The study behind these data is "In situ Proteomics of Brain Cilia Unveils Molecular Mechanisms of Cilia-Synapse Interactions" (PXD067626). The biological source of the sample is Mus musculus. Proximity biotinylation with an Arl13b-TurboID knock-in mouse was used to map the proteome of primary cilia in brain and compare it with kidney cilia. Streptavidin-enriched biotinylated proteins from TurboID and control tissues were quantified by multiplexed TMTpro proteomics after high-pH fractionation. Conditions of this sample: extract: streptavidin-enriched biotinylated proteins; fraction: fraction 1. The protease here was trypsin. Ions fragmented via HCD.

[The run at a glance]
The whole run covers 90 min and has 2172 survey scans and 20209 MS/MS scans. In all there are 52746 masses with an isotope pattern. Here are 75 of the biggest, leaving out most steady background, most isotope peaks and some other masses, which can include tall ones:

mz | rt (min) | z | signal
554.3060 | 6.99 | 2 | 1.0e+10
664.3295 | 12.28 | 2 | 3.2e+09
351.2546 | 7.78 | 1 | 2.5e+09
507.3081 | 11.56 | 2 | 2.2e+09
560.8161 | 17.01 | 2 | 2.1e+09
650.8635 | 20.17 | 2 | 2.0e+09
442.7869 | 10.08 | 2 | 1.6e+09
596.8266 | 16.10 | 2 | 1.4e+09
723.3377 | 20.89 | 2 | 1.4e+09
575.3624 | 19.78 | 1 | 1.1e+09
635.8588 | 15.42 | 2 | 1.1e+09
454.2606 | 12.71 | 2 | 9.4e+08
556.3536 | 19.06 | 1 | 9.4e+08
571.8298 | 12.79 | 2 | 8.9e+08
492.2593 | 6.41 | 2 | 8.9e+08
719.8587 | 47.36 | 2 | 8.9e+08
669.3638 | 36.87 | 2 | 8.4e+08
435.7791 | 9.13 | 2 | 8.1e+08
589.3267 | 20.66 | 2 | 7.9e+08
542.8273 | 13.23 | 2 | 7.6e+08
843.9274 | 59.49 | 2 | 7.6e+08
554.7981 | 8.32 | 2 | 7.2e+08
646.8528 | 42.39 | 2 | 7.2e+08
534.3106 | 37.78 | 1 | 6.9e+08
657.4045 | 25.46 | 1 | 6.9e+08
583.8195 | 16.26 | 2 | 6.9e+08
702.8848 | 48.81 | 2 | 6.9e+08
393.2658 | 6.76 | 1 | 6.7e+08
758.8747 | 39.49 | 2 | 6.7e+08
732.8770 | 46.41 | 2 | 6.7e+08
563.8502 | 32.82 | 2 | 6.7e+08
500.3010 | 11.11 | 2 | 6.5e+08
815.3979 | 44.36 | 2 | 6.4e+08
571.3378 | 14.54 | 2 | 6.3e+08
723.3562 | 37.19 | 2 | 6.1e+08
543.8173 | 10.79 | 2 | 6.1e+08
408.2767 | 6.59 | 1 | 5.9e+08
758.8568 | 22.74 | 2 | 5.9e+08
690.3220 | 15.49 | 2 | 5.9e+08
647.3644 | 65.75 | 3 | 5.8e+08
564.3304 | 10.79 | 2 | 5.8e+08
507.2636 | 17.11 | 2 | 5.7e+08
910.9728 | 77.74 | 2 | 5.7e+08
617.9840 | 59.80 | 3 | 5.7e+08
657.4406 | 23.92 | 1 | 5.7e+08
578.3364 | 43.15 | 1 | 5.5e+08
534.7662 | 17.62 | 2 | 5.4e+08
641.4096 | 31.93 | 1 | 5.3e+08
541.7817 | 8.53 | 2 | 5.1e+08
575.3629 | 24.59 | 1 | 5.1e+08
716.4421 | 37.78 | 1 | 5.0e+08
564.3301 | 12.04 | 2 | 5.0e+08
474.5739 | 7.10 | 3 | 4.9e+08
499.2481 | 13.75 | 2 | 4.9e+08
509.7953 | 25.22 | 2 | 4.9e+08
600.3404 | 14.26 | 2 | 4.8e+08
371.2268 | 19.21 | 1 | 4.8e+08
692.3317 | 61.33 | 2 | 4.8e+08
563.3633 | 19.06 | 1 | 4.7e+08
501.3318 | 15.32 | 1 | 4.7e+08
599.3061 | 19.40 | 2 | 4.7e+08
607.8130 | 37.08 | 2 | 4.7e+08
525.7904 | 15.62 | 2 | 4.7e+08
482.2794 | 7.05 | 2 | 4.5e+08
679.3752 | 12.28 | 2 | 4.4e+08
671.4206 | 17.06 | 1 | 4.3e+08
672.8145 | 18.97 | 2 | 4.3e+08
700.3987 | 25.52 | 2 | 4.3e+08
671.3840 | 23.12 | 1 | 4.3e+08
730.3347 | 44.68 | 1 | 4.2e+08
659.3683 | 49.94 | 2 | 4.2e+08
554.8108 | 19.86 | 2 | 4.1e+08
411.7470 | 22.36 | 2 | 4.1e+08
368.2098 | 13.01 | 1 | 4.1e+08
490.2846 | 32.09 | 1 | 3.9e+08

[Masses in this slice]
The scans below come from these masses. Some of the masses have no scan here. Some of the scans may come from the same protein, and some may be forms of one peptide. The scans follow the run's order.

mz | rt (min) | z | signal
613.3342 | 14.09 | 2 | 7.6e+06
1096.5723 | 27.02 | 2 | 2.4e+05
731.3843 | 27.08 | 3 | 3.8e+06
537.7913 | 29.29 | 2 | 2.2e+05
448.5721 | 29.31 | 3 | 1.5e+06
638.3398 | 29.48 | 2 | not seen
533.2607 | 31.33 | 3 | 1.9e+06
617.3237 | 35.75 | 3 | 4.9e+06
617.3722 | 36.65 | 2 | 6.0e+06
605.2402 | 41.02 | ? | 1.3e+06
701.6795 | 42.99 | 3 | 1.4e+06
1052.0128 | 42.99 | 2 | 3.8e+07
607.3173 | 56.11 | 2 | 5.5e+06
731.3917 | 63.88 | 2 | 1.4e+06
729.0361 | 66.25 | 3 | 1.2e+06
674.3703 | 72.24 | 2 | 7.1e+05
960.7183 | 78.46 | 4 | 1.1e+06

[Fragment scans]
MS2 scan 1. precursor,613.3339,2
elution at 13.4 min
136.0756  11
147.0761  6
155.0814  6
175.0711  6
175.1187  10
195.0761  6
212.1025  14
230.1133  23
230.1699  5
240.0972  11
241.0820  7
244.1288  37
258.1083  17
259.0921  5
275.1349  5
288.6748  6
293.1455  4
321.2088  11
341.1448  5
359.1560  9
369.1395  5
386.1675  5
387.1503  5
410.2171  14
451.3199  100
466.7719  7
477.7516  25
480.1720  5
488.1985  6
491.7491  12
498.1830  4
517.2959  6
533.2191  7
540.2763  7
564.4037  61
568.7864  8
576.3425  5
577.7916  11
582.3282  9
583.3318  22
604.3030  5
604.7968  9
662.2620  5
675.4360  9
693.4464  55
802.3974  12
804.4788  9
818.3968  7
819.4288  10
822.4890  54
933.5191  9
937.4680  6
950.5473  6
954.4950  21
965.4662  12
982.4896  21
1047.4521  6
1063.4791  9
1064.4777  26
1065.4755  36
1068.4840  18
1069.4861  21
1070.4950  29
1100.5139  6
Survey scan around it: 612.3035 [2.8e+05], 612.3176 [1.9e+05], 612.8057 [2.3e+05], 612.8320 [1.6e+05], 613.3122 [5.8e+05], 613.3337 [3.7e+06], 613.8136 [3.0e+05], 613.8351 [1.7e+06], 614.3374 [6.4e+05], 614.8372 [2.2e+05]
Fragment assignments: 451.3199: y(1) | 564.4037: y(2) | 693.4464: y(3) | 822.4890: y(4) | 950.5473: y(5) | 175.0711: b(2) | 533.2191: b(5) | 662.2620: b(6) | 675.4360: y(3)-H2O | 804.4788: y(4)-H2O | 933.5191: y(5)-NH3 | 466.7719: y(5)-H2O^2 | 517.2959: y(6)-H2O^2 | 258.1083: b(3)-H2O | 386.1675: b(4)-H2O | 387.1503: b(4)-NH3 | 147.0761: a(2) | 341.1448: int. TQE-H2O | 359.1560: int. TQE | 488.1985: int. TQEE
Hits:
1) SSTQEEIK[+304.2071] (0.99)
From: Cofilin-2 (Cfl2, P45591)

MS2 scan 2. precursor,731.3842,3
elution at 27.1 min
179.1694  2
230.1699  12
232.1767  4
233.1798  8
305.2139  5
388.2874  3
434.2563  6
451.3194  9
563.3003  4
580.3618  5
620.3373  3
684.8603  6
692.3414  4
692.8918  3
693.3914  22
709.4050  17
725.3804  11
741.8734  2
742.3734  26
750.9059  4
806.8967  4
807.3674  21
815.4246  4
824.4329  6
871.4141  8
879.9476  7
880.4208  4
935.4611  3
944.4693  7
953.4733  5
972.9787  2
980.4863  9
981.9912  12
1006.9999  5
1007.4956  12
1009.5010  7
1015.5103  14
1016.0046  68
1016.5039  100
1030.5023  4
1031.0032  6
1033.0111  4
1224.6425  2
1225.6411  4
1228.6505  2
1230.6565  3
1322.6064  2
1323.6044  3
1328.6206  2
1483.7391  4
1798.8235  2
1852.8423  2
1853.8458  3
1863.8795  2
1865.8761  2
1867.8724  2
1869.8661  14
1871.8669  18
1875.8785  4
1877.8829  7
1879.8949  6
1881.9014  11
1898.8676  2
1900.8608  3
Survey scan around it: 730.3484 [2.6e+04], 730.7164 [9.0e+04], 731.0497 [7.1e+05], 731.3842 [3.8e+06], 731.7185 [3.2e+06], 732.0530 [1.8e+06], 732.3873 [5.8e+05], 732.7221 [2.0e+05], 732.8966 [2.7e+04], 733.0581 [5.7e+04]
Fragment assignments: 451.3194: y(1) | 580.3618: y(2) | 709.4050: y(3) | 824.4329: y(4) | 953.4733: y(5) | 693.3914: y(6)^2 | 750.9059: y(7)^2 | 815.4246: y(8)^2 | 879.9476: y(9)^2 | 434.2563: b(1) | 563.3003: b(2) | 692.3414: b(3) | 807.3674: b(4) | 620.3373: b(5)^2 | 684.8603: b(6)^2 | 1483.7391: b(7) | 742.3734: b(7)^2 | 806.8967: b(8)^2 | 871.4141: b(9)^2 | 935.4611: y(5)-H2O | 725.3804: prec-H2O^3 | 305.2139: cleaved tag
Hits:
1) [+304.2071]-EEEDK[+304.2071]EDEEK[+304.2071] (0.99)
From: Heat shock protein HSP 90-beta (Hsp90ab1, P11499)

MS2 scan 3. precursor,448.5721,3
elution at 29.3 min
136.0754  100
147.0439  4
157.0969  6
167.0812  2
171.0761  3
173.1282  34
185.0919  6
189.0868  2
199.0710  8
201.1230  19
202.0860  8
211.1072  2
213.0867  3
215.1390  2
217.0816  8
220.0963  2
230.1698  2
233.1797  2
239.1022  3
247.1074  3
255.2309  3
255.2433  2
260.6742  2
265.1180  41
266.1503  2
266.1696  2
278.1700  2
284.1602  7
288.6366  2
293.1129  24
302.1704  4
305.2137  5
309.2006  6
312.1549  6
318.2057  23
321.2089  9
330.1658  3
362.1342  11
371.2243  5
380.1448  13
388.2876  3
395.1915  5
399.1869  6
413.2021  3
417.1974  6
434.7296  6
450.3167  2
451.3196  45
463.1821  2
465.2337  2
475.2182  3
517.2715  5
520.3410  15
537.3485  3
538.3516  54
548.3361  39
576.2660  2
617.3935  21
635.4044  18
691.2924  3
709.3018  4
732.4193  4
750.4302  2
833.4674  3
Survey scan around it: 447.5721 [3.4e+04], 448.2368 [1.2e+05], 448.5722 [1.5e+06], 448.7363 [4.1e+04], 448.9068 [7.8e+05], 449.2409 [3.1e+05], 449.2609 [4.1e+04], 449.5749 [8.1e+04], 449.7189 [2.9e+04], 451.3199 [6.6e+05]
Fragment assignments: 451.3196: y(1) | 538.3516: y(2) | 635.4044: y(3) | 318.2057: y(3)^2 | 750.4302: y(4) | 293.1129: b(2) | 380.1448: b(3) | 709.3018: b(6) | 520.3410: y(2)-H2O | 260.6742: y(2)-H2O^2 | 617.3935: y(3)-H2O | 309.2006: y(3)-H2O^2 | 732.4193: y(4)-H2O | 833.4674: y(5)-H2O | 362.1342: b(3)-H2O | 475.2182: b(4)-H2O | 576.2660: b(5)-H2O | 691.2924: b(6)-H2O | 265.1180: a(2) | 157.0969: int. PS-CO | 167.0812: int. PS-H2O | 173.1282: int. SL-CO | 185.0919: int. PS | 189.0868: int. ES-CO | 199.0710: int. ES-H2O | 201.1230: int. SL | 213.0867: int. DP | 215.1390: int. LT | 217.0816: int. ES | 284.1602: int. SLT-H2O | 302.1704: int. SLT | 312.1549: int. ESL-H2O | 330.1658: int. ESL | 417.1974: int. SLTD | 136.0754: imm(Y) | 305.2137: cleaved tag
Hits:
1) YESLTDPSK[+304.2071] (0.99)
From: Heat shock protein HSP 90-beta (Hsp90ab1, P11499) (or a close relative)

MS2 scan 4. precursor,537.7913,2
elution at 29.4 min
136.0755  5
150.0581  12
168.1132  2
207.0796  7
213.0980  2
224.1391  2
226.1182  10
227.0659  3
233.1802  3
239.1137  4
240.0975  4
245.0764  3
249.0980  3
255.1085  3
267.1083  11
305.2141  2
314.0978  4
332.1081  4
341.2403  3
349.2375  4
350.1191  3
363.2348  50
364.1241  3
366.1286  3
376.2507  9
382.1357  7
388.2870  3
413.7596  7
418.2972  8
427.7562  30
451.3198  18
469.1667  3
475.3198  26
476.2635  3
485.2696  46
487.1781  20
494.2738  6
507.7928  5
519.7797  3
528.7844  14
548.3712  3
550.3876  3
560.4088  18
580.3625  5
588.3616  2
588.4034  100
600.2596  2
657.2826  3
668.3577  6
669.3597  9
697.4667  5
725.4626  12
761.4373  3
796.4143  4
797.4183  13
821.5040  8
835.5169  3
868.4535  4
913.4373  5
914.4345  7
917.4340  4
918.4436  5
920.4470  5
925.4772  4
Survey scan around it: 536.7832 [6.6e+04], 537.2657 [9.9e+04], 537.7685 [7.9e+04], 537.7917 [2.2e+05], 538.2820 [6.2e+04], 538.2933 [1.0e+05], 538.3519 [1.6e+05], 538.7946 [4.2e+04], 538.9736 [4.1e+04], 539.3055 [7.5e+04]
Fragment assignments: 350.1191: y(3) | 487.1781: y(4) | 600.2596: y(5) | 657.2826: y(6) | 418.2972: b(1) | 475.3198: b(2) | 588.4034: b(3) | 725.4626: b(4) | 363.2348: b(4)^2 | 427.7562: b(5)^2 | 485.2696: b(6)^2 | 332.1081: y(3)-H2O | 469.1667: y(4)-H2O | 476.2635: b(6)-H2O^2 | 560.4088: a(3) | 697.4667: a(4) | 528.7844: prec-H2O^2 | 227.0659: int. ED-H2O | 239.1137: int. HE-CO | 245.0764: int. ED | 249.0980: int. HE-H2O | 267.1083: int. HE | 364.1241: int. HED-H2O | 382.1357: int. HED | 305.2141: cleaved tag
Hits:
1) [+304.2071]-LGIHEDS (0.99)
From: Heat shock protein HSP 90-beta (Hsp90ab1, P11499) (or a close relative)

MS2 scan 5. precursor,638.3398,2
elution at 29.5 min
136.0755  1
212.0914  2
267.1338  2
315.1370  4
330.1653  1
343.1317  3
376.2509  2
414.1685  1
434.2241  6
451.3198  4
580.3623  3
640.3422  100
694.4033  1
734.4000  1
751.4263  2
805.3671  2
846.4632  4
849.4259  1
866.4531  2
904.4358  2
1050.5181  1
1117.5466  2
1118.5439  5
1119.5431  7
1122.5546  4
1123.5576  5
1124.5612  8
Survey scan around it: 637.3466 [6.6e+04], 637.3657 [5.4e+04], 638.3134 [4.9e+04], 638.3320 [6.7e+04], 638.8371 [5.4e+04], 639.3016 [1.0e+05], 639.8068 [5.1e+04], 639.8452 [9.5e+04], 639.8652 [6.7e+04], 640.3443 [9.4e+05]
Fragment assignments: no assignments
Hits: none found

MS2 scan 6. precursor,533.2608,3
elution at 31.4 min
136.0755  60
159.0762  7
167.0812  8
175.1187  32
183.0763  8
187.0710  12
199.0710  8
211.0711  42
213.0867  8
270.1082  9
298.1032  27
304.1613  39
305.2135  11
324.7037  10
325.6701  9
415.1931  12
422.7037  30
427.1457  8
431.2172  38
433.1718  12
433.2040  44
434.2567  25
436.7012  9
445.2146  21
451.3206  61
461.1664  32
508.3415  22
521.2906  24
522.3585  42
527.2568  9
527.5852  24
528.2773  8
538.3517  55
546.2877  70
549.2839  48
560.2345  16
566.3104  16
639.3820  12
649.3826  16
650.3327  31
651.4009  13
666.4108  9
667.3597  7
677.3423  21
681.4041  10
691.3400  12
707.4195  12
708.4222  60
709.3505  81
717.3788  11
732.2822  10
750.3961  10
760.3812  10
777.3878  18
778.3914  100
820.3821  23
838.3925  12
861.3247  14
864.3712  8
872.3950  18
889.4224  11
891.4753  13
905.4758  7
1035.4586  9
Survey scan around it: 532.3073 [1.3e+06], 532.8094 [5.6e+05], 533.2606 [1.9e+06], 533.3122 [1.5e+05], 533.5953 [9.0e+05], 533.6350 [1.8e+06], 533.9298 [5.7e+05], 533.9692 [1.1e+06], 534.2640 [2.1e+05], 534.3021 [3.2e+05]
Fragment assignments: 175.1187: y(1) | 304.1613: y(2) | 433.2040: y(3) | 546.2877: y(4) | 709.3505: y(5) | 820.3821: y(6) | 434.2567: b(1) | 549.2839: b(2) | 677.3423: b(3) | 778.3914: b(4) | 889.4224: b(5) | 415.1931: y(3)-H2O | 528.2773: y(4)-H2O | 691.3400: y(5)-H2O | 760.3812: b(4)-H2O | 872.3950: b(5)-NH3 | 1035.4586: b(6)-NH3 | 521.2906: a(2) | 750.3961: a(4) | 527.2568: prec-H2O^3 | 527.5852: prec-NH3^3 | 213.0867: int. TE[-18.0106] | 136.0755: imm(Y) | 305.2135: cleaved tag
Hits:
1) [+304.2071]-EDQTE[-18.0106]YLEER (0.55)
2) [+304.2071]-EDQT[-18.0106]EYLEER (0.35)
From: Heat shock protein HSP 90-beta (Hsp90ab1, P11499) (or a close relative)

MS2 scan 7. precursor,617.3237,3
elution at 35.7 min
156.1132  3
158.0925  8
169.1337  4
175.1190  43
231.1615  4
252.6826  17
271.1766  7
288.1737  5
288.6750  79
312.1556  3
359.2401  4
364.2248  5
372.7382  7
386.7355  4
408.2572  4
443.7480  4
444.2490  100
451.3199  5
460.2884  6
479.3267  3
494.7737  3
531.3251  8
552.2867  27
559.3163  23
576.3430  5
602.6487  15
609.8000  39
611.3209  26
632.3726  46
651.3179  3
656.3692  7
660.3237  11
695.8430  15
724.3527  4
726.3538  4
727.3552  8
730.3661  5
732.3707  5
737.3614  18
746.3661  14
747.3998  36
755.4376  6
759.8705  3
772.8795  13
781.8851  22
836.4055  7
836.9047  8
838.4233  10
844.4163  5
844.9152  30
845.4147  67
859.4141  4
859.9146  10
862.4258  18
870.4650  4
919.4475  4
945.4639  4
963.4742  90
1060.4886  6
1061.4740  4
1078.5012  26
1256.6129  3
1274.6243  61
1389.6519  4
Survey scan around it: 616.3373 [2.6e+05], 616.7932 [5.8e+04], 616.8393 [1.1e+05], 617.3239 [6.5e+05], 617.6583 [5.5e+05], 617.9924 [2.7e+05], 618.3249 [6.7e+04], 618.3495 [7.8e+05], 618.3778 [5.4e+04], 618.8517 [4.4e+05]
Fragment assignments: 175.1190: y(1) | 359.2401: y(3) | 460.2884: y(4) | 531.3251: y(5) | 632.3726: y(6) | 747.3998: y(7) | 862.4258: y(8) | 963.4742: y(9) | 1078.5012: y(10) | 1274.6243: y(12) | 1389.6519: y(13) | 231.1615: b(1)^2 | 576.3430: b(2) | 288.6750: b(2)^2 | 386.7355: b(4)^2 | 444.2490: b(5)^2 | 494.7737: b(6)^2 | 552.2867: b(7)^2 | 609.8000: b(8)^2 | 660.3237: b(9)^2 | 695.8430: b(10)^2 | 746.3661: b(11)^2 | 781.8851: b(12)^2 | 838.4233: b(13)^2 | 158.0925: y(1)-NH3 | 271.1766: y(2)-NH3 | 730.3661: y(7)-NH3 | 844.4163: y(8)-H2O | 945.4639: y(9)-H2O | 1060.4886: y(10)-H2O | 1061.4740: y(10)-NH3 | 1256.6129: y(12)-H2O | 559.3163: b(2)-NH3 | 656.3692: b(3)-NH3 | 755.4376: b(4)-NH3 | 870.4650: b(5)-NH3 | 651.3179: b(9)-H2O^2 | 737.3614: b(11)-H2O^2 | 772.8795: b(12)-H2O^2 | 611.3209: prec-H2O^3 | 312.1556: int. DPV
Hits:
1) [+304.2071]-RDPVDTDDTATALR (0.99)
From: Peroxisomal coenzyme A diphosphatase NUDT7 (Nudt7, Q99P30)

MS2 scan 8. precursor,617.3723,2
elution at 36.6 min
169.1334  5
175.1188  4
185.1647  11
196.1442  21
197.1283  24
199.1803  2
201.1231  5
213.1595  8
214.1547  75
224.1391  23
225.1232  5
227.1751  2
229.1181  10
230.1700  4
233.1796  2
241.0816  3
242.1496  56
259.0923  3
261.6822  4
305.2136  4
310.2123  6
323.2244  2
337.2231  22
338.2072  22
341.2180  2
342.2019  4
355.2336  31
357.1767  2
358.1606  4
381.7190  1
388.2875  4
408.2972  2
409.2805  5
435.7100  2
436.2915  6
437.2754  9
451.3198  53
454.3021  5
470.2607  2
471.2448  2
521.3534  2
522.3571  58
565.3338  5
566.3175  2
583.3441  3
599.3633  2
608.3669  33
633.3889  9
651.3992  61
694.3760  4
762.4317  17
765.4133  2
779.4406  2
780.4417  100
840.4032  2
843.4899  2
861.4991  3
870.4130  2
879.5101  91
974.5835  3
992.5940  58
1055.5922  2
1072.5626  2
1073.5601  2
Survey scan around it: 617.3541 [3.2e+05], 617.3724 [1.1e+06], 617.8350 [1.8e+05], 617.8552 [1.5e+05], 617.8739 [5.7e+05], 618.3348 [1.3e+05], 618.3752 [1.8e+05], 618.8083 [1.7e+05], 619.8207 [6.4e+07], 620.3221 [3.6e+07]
Fragment assignments: 451.3198: y(1) | 522.3571: y(2) | 651.3992: y(3) | 780.4417: y(4) | 879.5101: y(5) | 992.5940: y(6) | 242.1496: b(2) | 355.2336: b(3) | 454.3021: b(4) | 583.3441: b(5) | 633.3889: y(3)-H2O | 762.4317: y(4)-H2O | 381.7190: y(4)-H2O^2 | 861.4991: y(5)-H2O | 974.5835: y(6)-H2O | 224.1391: b(2)-H2O | 225.1232: b(2)-NH3 | 337.2231: b(3)-H2O | 338.2072: b(3)-NH3 | 436.2915: b(4)-H2O | 437.2754: b(4)-NH3 | 565.3338: b(5)-H2O | 566.3175: b(5)-NH3 | 694.3760: b(6)-H2O | 765.4133: b(7)-H2O | 214.1547: a(2) | 608.3669: prec-H2O^2 | 185.1647: int. IV-CO | 199.1803: int. II-CO | 201.1231: int. VE-CO | 213.1595: int. IV | 227.1751: int. II | 229.1181: int. VE | 241.0816: int. EE-H2O | 259.0923: int. EE | 342.2019: int. IVE | 358.1606: int. VEE | 471.2448: int. IVEE | 305.2136: cleaved tag
Hits:
1) QIIVEEAK[+304.2071] (0.99)
From: Cofilin-2 (Cfl2, P45591)

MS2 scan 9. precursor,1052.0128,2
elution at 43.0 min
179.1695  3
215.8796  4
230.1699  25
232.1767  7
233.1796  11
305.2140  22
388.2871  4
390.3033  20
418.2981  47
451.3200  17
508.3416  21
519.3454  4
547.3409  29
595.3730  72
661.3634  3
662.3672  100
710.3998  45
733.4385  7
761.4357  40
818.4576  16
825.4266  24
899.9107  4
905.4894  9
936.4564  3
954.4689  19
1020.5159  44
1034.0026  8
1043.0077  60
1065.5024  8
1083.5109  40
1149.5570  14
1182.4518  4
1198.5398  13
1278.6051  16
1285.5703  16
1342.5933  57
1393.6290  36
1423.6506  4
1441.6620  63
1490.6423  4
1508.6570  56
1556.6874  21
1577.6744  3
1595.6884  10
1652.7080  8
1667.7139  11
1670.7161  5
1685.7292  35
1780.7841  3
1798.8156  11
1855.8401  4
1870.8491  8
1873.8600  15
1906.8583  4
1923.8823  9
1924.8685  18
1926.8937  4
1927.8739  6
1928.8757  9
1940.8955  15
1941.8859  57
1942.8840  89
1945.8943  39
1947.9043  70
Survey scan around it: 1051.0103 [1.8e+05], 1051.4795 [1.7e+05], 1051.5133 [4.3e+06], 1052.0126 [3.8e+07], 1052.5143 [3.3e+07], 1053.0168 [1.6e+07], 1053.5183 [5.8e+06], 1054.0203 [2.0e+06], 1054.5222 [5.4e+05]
Fragment assignments: 451.3200: y(1) | 508.3416: y(2) | 595.3730: y(3) | 710.3998: y(4) | 825.4266: y(5) | 954.4689: y(6) | 1083.5109: y(7) | 1198.5398: y(8) | 1285.5703: y(9) | 1342.5933: y(10) | 1441.6620: y(11) | 1556.6874: y(12) | 1685.7292: y(13) | 418.2981: b(1) | 547.3409: b(2) | 662.3672: b(3) | 761.4357: b(4) | 818.4576: b(5) | 905.4894: b(6) | 1020.5159: b(7) | 1149.5570: b(8) | 1278.6051: b(9) | 1393.6290: b(10) | 1508.6570: b(11) | 1595.6884: b(12) | 1652.7080: b(13) | 936.4564: y(6)-H2O | 1065.5024: y(7)-H2O | 1423.6506: y(11)-H2O | 1667.7139: y(13)-H2O | 1490.6423: b(11)-H2O | 1577.6744: b(12)-H2O | 390.3033: a(1) | 519.3454: a(2) | 733.4385: a(4) | 1043.0077: prec-H2O^2 | 305.2140: cleaved tag
Hits:
1) [+304.2071]-IEDVGSDEEDDSGK[+304.2071] (0.99)
From: Heat shock protein HSP 90-beta (Hsp90ab1, P11499)

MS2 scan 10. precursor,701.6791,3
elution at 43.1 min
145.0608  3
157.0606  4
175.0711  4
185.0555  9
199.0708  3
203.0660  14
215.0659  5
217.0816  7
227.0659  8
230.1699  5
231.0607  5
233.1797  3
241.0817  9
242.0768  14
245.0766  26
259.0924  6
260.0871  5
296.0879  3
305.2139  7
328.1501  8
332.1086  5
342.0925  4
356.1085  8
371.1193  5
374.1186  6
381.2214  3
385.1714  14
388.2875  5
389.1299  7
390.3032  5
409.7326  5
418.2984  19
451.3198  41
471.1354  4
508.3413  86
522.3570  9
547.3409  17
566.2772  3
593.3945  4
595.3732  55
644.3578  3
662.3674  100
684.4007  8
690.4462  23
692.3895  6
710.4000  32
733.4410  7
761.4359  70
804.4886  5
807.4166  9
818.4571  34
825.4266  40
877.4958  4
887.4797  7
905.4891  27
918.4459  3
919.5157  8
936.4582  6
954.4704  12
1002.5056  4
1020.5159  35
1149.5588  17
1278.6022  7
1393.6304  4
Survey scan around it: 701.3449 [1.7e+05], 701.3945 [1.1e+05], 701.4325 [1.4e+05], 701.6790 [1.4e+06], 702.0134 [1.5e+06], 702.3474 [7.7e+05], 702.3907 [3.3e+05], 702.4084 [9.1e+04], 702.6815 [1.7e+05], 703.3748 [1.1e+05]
The same neutral mass as scan 9, at another charge and at about the same time. Shared peaks include that scan's b(9), b(10), y(1), y(2), y(3), y(4), y(5) and y(6).
Fragment assignments: 451.3198: y(1) | 508.3413: y(2) | 595.3732: y(3) | 710.4000: y(4) | 825.4266: y(5) | 954.4704: y(6) | 418.2984: b(1) | 547.3409: b(2) | 662.3674: b(3) | 761.4359: b(4) | 818.4571: b(5) | 905.4891: b(6) | 1020.5159: b(7) | 1149.5588: b(8) | 1278.6022: b(9) | 1393.6304: b(10) | 692.3895: y(4)-H2O | 807.4166: y(5)-H2O | 936.4582: y(6)-H2O | 644.3578: b(3)-H2O | 887.4797: b(6)-H2O | 1002.5056: b(7)-H2O | 390.3032: a(1) | 733.4410: a(4) | 877.4958: a(6) | 145.0608: int. GS | 175.0711: int. SD-CO | 185.0555: int. SD-H2O | 203.0660: int. SD | 217.0816: int. ED-CO | 227.0659: int. ED-H2O | 231.0607: int. DD | 241.0817: int. EE-H2O | 242.0768: int. GSD-H2O | 245.0766: int. ED | 259.0924: int. EE | 260.0871: int. GSD | 332.1086: int. SDE | 356.1085: int. DEE-H2O | 374.1186: int. DEE | 389.1299: int. GSDE | 305.2139: cleaved tag
Hits:
1) [+304.2071]-IEDVGSDEEDDSGK[+304.2071] (0.99)
From: Heat shock protein HSP 90-beta (Hsp90ab1, P11499)

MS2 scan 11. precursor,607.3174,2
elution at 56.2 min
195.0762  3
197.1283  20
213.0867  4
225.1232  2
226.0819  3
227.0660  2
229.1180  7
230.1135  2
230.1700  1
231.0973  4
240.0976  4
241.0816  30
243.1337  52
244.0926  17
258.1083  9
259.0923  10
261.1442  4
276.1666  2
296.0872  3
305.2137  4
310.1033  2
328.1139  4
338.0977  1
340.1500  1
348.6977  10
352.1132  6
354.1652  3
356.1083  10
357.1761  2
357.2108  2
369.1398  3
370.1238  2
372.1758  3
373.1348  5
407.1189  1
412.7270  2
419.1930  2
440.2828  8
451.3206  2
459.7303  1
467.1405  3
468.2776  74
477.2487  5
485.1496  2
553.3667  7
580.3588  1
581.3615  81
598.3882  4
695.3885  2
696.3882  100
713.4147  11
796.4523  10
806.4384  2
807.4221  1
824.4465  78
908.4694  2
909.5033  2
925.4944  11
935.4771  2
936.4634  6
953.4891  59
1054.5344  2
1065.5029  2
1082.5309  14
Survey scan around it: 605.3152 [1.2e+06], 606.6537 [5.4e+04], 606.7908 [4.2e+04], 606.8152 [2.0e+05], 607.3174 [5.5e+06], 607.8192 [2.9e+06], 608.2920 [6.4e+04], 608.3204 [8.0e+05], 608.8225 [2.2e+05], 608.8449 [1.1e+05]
Fragment assignments: 261.1442: y(2) | 468.2776: b(1) | 581.3615: b(2) | 696.3882: b(3) | 824.4465: b(4) | 953.4891: b(5) | 1082.5309: b(6) | 243.1337: y(2)-H2O | 372.1758: y(3)-H2O | 806.4384: b(4)-H2O | 807.4221: b(4)-NH3 | 935.4771: b(5)-H2O | 936.4634: b(5)-NH3 | 1065.5029: b(6)-NH3 | 440.2828: a(1) | 553.3667: a(2) | 796.4523: a(4) | 925.4944: a(5) | 1054.5344: a(6) | 229.1180: int. ID | 230.1135: int. QE-CO | 231.0973: int. EE-CO | 240.0976: int. QE-H2O | 241.0816: int. EE-H2O | 244.0926: int. DQ | 258.1083: int. QE | 259.0923: int. EE | 357.1761: int. IDQ | 373.1348: int. DQE | 305.2137: cleaved tag
Hits:
1) [+304.2071]-YIDQEEL (0.99)
From: Heat shock protein HSP 90-beta (Hsp90ab1, P11499) (or a close relative)

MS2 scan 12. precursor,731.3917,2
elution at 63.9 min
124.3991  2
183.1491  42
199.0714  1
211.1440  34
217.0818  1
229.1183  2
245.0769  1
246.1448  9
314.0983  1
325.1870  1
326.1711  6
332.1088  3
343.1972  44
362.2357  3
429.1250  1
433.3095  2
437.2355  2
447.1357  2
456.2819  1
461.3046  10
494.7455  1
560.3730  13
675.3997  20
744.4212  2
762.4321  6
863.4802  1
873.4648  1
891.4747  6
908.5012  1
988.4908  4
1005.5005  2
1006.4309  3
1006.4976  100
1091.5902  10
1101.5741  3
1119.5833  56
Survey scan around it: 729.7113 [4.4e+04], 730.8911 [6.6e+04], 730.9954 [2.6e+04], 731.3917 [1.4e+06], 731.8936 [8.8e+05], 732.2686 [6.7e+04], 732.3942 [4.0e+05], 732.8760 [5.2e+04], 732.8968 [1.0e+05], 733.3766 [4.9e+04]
Fragment assignments: 246.1448: y(2) | 343.1972: y(3) | 456.2819: y(4) | 362.2357: b(1) | 461.3046: b(2) | 560.3730: b(3) | 675.3997: b(4) | 762.4321: b(5) | 891.4747: b(6) | 1006.4976: b(7) | 1119.5833: b(8) | 229.1183: y(2)-NH3 | 325.1870: y(3)-H2O | 326.1711: y(3)-NH3 | 744.4212: b(5)-H2O | 873.4648: b(6)-H2O | 988.4908: b(7)-H2O | 1101.5741: b(8)-H2O | 433.3095: a(2) | 863.4802: a(6) | 1091.5902: a(8) | 183.1491: int. LP-CO | 199.0714: int. SE-H2O | 211.1440: int. LP | 217.0818: int. SE | 245.0769: int. ED | 314.0983: int. DSE-H2O | 332.1088: int. DSE | 447.1357: int. DSED
Hits:
1) [+304.2071]-GVVDSEDLPLN (0.75)
2) [+304.2071]-GVVDSEDIPLN (0.25)
From: Heat shock protein HSP 90-beta (Hsp90ab1, P11499) (or a close relative)

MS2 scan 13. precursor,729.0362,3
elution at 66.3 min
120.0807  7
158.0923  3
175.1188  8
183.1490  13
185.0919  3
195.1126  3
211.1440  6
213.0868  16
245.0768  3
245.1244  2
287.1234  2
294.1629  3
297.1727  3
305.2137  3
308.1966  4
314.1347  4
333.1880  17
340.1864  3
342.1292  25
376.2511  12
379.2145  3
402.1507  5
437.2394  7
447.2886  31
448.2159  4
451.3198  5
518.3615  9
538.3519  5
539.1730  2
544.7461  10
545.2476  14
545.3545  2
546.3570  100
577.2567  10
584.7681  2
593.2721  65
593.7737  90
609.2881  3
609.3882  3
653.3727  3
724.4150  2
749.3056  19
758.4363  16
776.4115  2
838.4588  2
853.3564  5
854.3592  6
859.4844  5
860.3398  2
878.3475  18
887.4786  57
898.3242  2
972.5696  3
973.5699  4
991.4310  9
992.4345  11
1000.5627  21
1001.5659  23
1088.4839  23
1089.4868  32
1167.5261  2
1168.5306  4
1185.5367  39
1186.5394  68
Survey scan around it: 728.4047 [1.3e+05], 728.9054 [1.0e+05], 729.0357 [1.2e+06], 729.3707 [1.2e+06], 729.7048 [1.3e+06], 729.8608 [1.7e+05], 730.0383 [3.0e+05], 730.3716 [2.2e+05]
Fragment assignments: 175.1188: y(1) | 333.1880: y(3) | 448.2159: y(4) | 577.2567: y(5) | 749.3056: y(7) | 878.3475: y(8) | 991.4310: y(9) | 1088.4839: y(10) | 544.7461: y(10)^2 | 1185.5367: y(11) | 593.2721: y(11)^2 | 376.2511: b(1) | 447.2886: b(2) | 546.3570: b(3) | 758.4363: b(5) | 887.4786: b(6) | 1000.5627: b(7) | 158.0923: y(1)-NH3 | 245.1244: y(2)-NH3 | 860.3398: y(8)-H2O | 1167.5261: y(11)-H2O | 518.3615: a(3) | 859.4844: a(6) | 972.5696: a(7) | 183.1490: int. IP-CO | 185.0919: int. PD-CO | 195.1126: int. PP | 211.1440: int. IP | 213.0868: int. PD | 245.0768: int. DE | 308.1966: int. IPP | 340.1864: int. EIP | 342.1292: int. PDE | 437.2394: int. EIPP | 609.2881: int. PPLEGD | 305.2137: cleaved tag | 593.7737: y(11)^2 13C | 992.4345: y(9) 13C | 1001.5659: b(7) 13C | 1089.4868: y(10) 13C
Hits:
1) [+304.2071]-AAVPDEIPPLEGDEDASR (0.99)
From: Heat shock protein HSP 90-beta (Hsp90ab1, P11499)

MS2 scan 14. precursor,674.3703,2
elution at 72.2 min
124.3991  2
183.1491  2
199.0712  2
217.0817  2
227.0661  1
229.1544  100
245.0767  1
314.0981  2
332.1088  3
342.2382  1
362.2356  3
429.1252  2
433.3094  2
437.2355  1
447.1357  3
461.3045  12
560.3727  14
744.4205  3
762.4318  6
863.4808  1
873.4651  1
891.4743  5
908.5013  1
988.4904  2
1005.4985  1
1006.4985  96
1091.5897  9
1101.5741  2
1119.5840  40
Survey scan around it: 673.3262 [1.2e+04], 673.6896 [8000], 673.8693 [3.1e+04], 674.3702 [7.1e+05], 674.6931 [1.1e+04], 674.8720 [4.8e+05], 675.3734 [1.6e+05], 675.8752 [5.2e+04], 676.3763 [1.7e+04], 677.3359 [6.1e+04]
Fragment assignments: 229.1544: y(2) | 342.2382: y(3) | 362.2356: b(1) | 461.3045: b(2) | 560.3727: b(3) | 762.4318: b(5) | 891.4743: b(6) | 1006.4985: b(7) | 1119.5840: b(8) | 744.4205: b(5)-H2O | 873.4651: b(6)-H2O | 988.4904: b(7)-H2O | 1101.5741: b(8)-H2O | 433.3094: a(2) | 863.4808: a(6) | 1091.5897: a(8) | 199.0712: int. SE-H2O | 217.0817: int. SE | 227.0661: int. ED-H2O | 245.0767: int. ED | 314.0981: int. DSE-H2O | 332.1088: int. DSE | 447.1357: int. DSED
Hits:
1) [+304.2071]-GVVDSEDLPL (0.75)
2) [+304.2071]-GVVDSEDIPL (0.25)
From: Heat shock protein HSP 90-beta (Hsp90ab1, P11499) (or a close relative)

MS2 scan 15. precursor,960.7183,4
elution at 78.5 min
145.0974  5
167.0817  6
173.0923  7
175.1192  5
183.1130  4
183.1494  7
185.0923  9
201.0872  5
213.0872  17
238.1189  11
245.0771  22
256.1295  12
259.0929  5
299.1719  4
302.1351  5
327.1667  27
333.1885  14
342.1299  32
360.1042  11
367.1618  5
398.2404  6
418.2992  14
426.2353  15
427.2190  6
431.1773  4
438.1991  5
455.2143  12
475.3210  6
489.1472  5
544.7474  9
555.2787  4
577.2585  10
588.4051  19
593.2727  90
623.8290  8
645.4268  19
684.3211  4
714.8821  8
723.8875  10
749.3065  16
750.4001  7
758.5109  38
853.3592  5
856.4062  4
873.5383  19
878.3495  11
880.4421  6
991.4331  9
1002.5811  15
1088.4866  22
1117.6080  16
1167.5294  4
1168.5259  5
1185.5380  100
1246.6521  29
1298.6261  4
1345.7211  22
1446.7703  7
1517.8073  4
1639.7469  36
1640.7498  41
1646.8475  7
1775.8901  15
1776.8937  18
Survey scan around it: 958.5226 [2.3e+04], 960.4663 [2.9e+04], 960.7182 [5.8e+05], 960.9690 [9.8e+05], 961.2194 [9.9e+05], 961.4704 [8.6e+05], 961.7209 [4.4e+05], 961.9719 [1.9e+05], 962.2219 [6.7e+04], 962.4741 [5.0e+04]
Relative to scan 13, the neutral mass is about 1654.76 Da heavier. The peaks in common include scan 13's y(5), y(7), y(8), y(9), y(10), y(10)^2, y(11) and y(11)^2.
Fragment assignments: 175.1192: y(1) | 333.1885: y(3) | 577.2585: y(5) | 749.3065: y(7) | 878.3495: y(8) | 991.4331: y(9) | 1088.4866: y(10) | 544.7474: y(10)^2 | 1185.5380: y(11) | 593.2727: y(11)^2 | 1298.6261: y(12) | 1639.7469: y(15) | 418.2992: b(1) | 475.3210: b(2) | 588.4051: b(3) | 645.4268: b(4) | 758.5109: b(5) | 873.5383: b(6) | 1002.5811: b(7) | 1117.6080: b(8) | 1246.6521: b(9) | 1345.7211: b(10) | 1446.7703: b(11) | 1517.8073: b(12) | 1646.8475: b(13) | 1775.8901: b(14) | 1167.5294: y(11)-H2O | 145.0974: int. TA-CO | 167.0817: int. PS-H2O | 173.0923: int. TA | 185.0923: int. PS | 201.0872: int. AE | 213.0872: int. PD | 238.1189: int. PSA-H2O | 245.0771: int. DE | 256.1295: int. PSA | 259.0929: int. EE | 302.1351: int. TAE | 327.1667: int. PSAA | 342.1299: int. PDE | 360.1042: int. DED | 426.2353: int. PSAAV | 431.1773: int. TAEE | 455.2143: int. PDEI | 489.1472: int. DEDE | 1168.5259: y(11)-H2O 13C | 1640.7498: y(15) 13C | 1776.8937: b(14) 13C
Hits:
1) [+304.2071]-LGLGIDEDEVTAEEPSAAVPDEIPPLEGDEDASR (0.99)
From: Heat shock protein HSP 90-beta (Hsp90ab1, P11499)

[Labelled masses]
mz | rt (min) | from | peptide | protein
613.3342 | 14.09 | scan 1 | SSTQEEIK[+304.2071] | Cfl2
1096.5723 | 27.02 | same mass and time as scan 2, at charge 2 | [+304.2071]-EEEDK[+304.2071]EDEEK[+304.2071] | Hsp90ab1
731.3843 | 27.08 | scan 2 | [+304.2071]-EEEDK[+304.2071]EDEEK[+304.2071] | Hsp90ab1
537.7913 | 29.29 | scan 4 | [+304.2071]-LGIHEDS | Hsp90ab1 (or a close relative)
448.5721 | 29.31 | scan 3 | YESLTDPSK[+304.2071] | Hsp90ab1 (or a close relative)
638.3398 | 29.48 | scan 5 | unknown | -
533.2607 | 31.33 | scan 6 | [+304.2071]-EDQTE[-18.0106]YLEER (site uncertain) | Hsp90ab1 (or a close relative)
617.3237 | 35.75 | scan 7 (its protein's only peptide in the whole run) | [+304.2071]-RDPVDTDDTATALR | Nudt7 (rests on one peptide)
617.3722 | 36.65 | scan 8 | QIIVEEAK[+304.2071] | Cfl2
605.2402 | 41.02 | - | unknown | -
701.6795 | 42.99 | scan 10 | [+304.2071]-IEDVGSDEEDDSGK[+304.2071] | Hsp90ab1
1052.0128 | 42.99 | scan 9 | [+304.2071]-IEDVGSDEEDDSGK[+304.2071] | Hsp90ab1
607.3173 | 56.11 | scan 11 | [+304.2071]-YIDQEEL | Hsp90ab1 (or a close relative)
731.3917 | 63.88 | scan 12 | [+304.2071]-GVVDSEDLPLN (I or L uncertain) | Hsp90ab1 (or a close relative)
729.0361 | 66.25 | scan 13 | [+304.2071]-AAVPDEIPPLEGDEDASR | Hsp90ab1
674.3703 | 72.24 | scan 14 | [+304.2071]-GVVDSEDLPL (I or L uncertain) | Hsp90ab1 (or a close relative)
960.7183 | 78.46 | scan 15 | [+304.2071]-LGLGIDEDEVTAEEPSAAVPDEIPPLEGDEDASR | Hsp90ab1

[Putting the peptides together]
- Scans 1 and 8: 2 peptides of Cofilin-2 (Cfl2, P45591). These scans cover residues 23-30 and 46-53 of its 166 residues.
- Scans 2, 3, 4, 6, 9, 10, 11, 12, 13, 14 and 15: 10 peptides of Heat shock protein HSP 90-beta (Hsp90ab1, P11499). These scans cover residues 56-64, 187-196, 238-247, 250-263, 276-282, 379-389, 439-445 and 686-719 of its 724 residues. 6 of the peptides could also come from a close relative.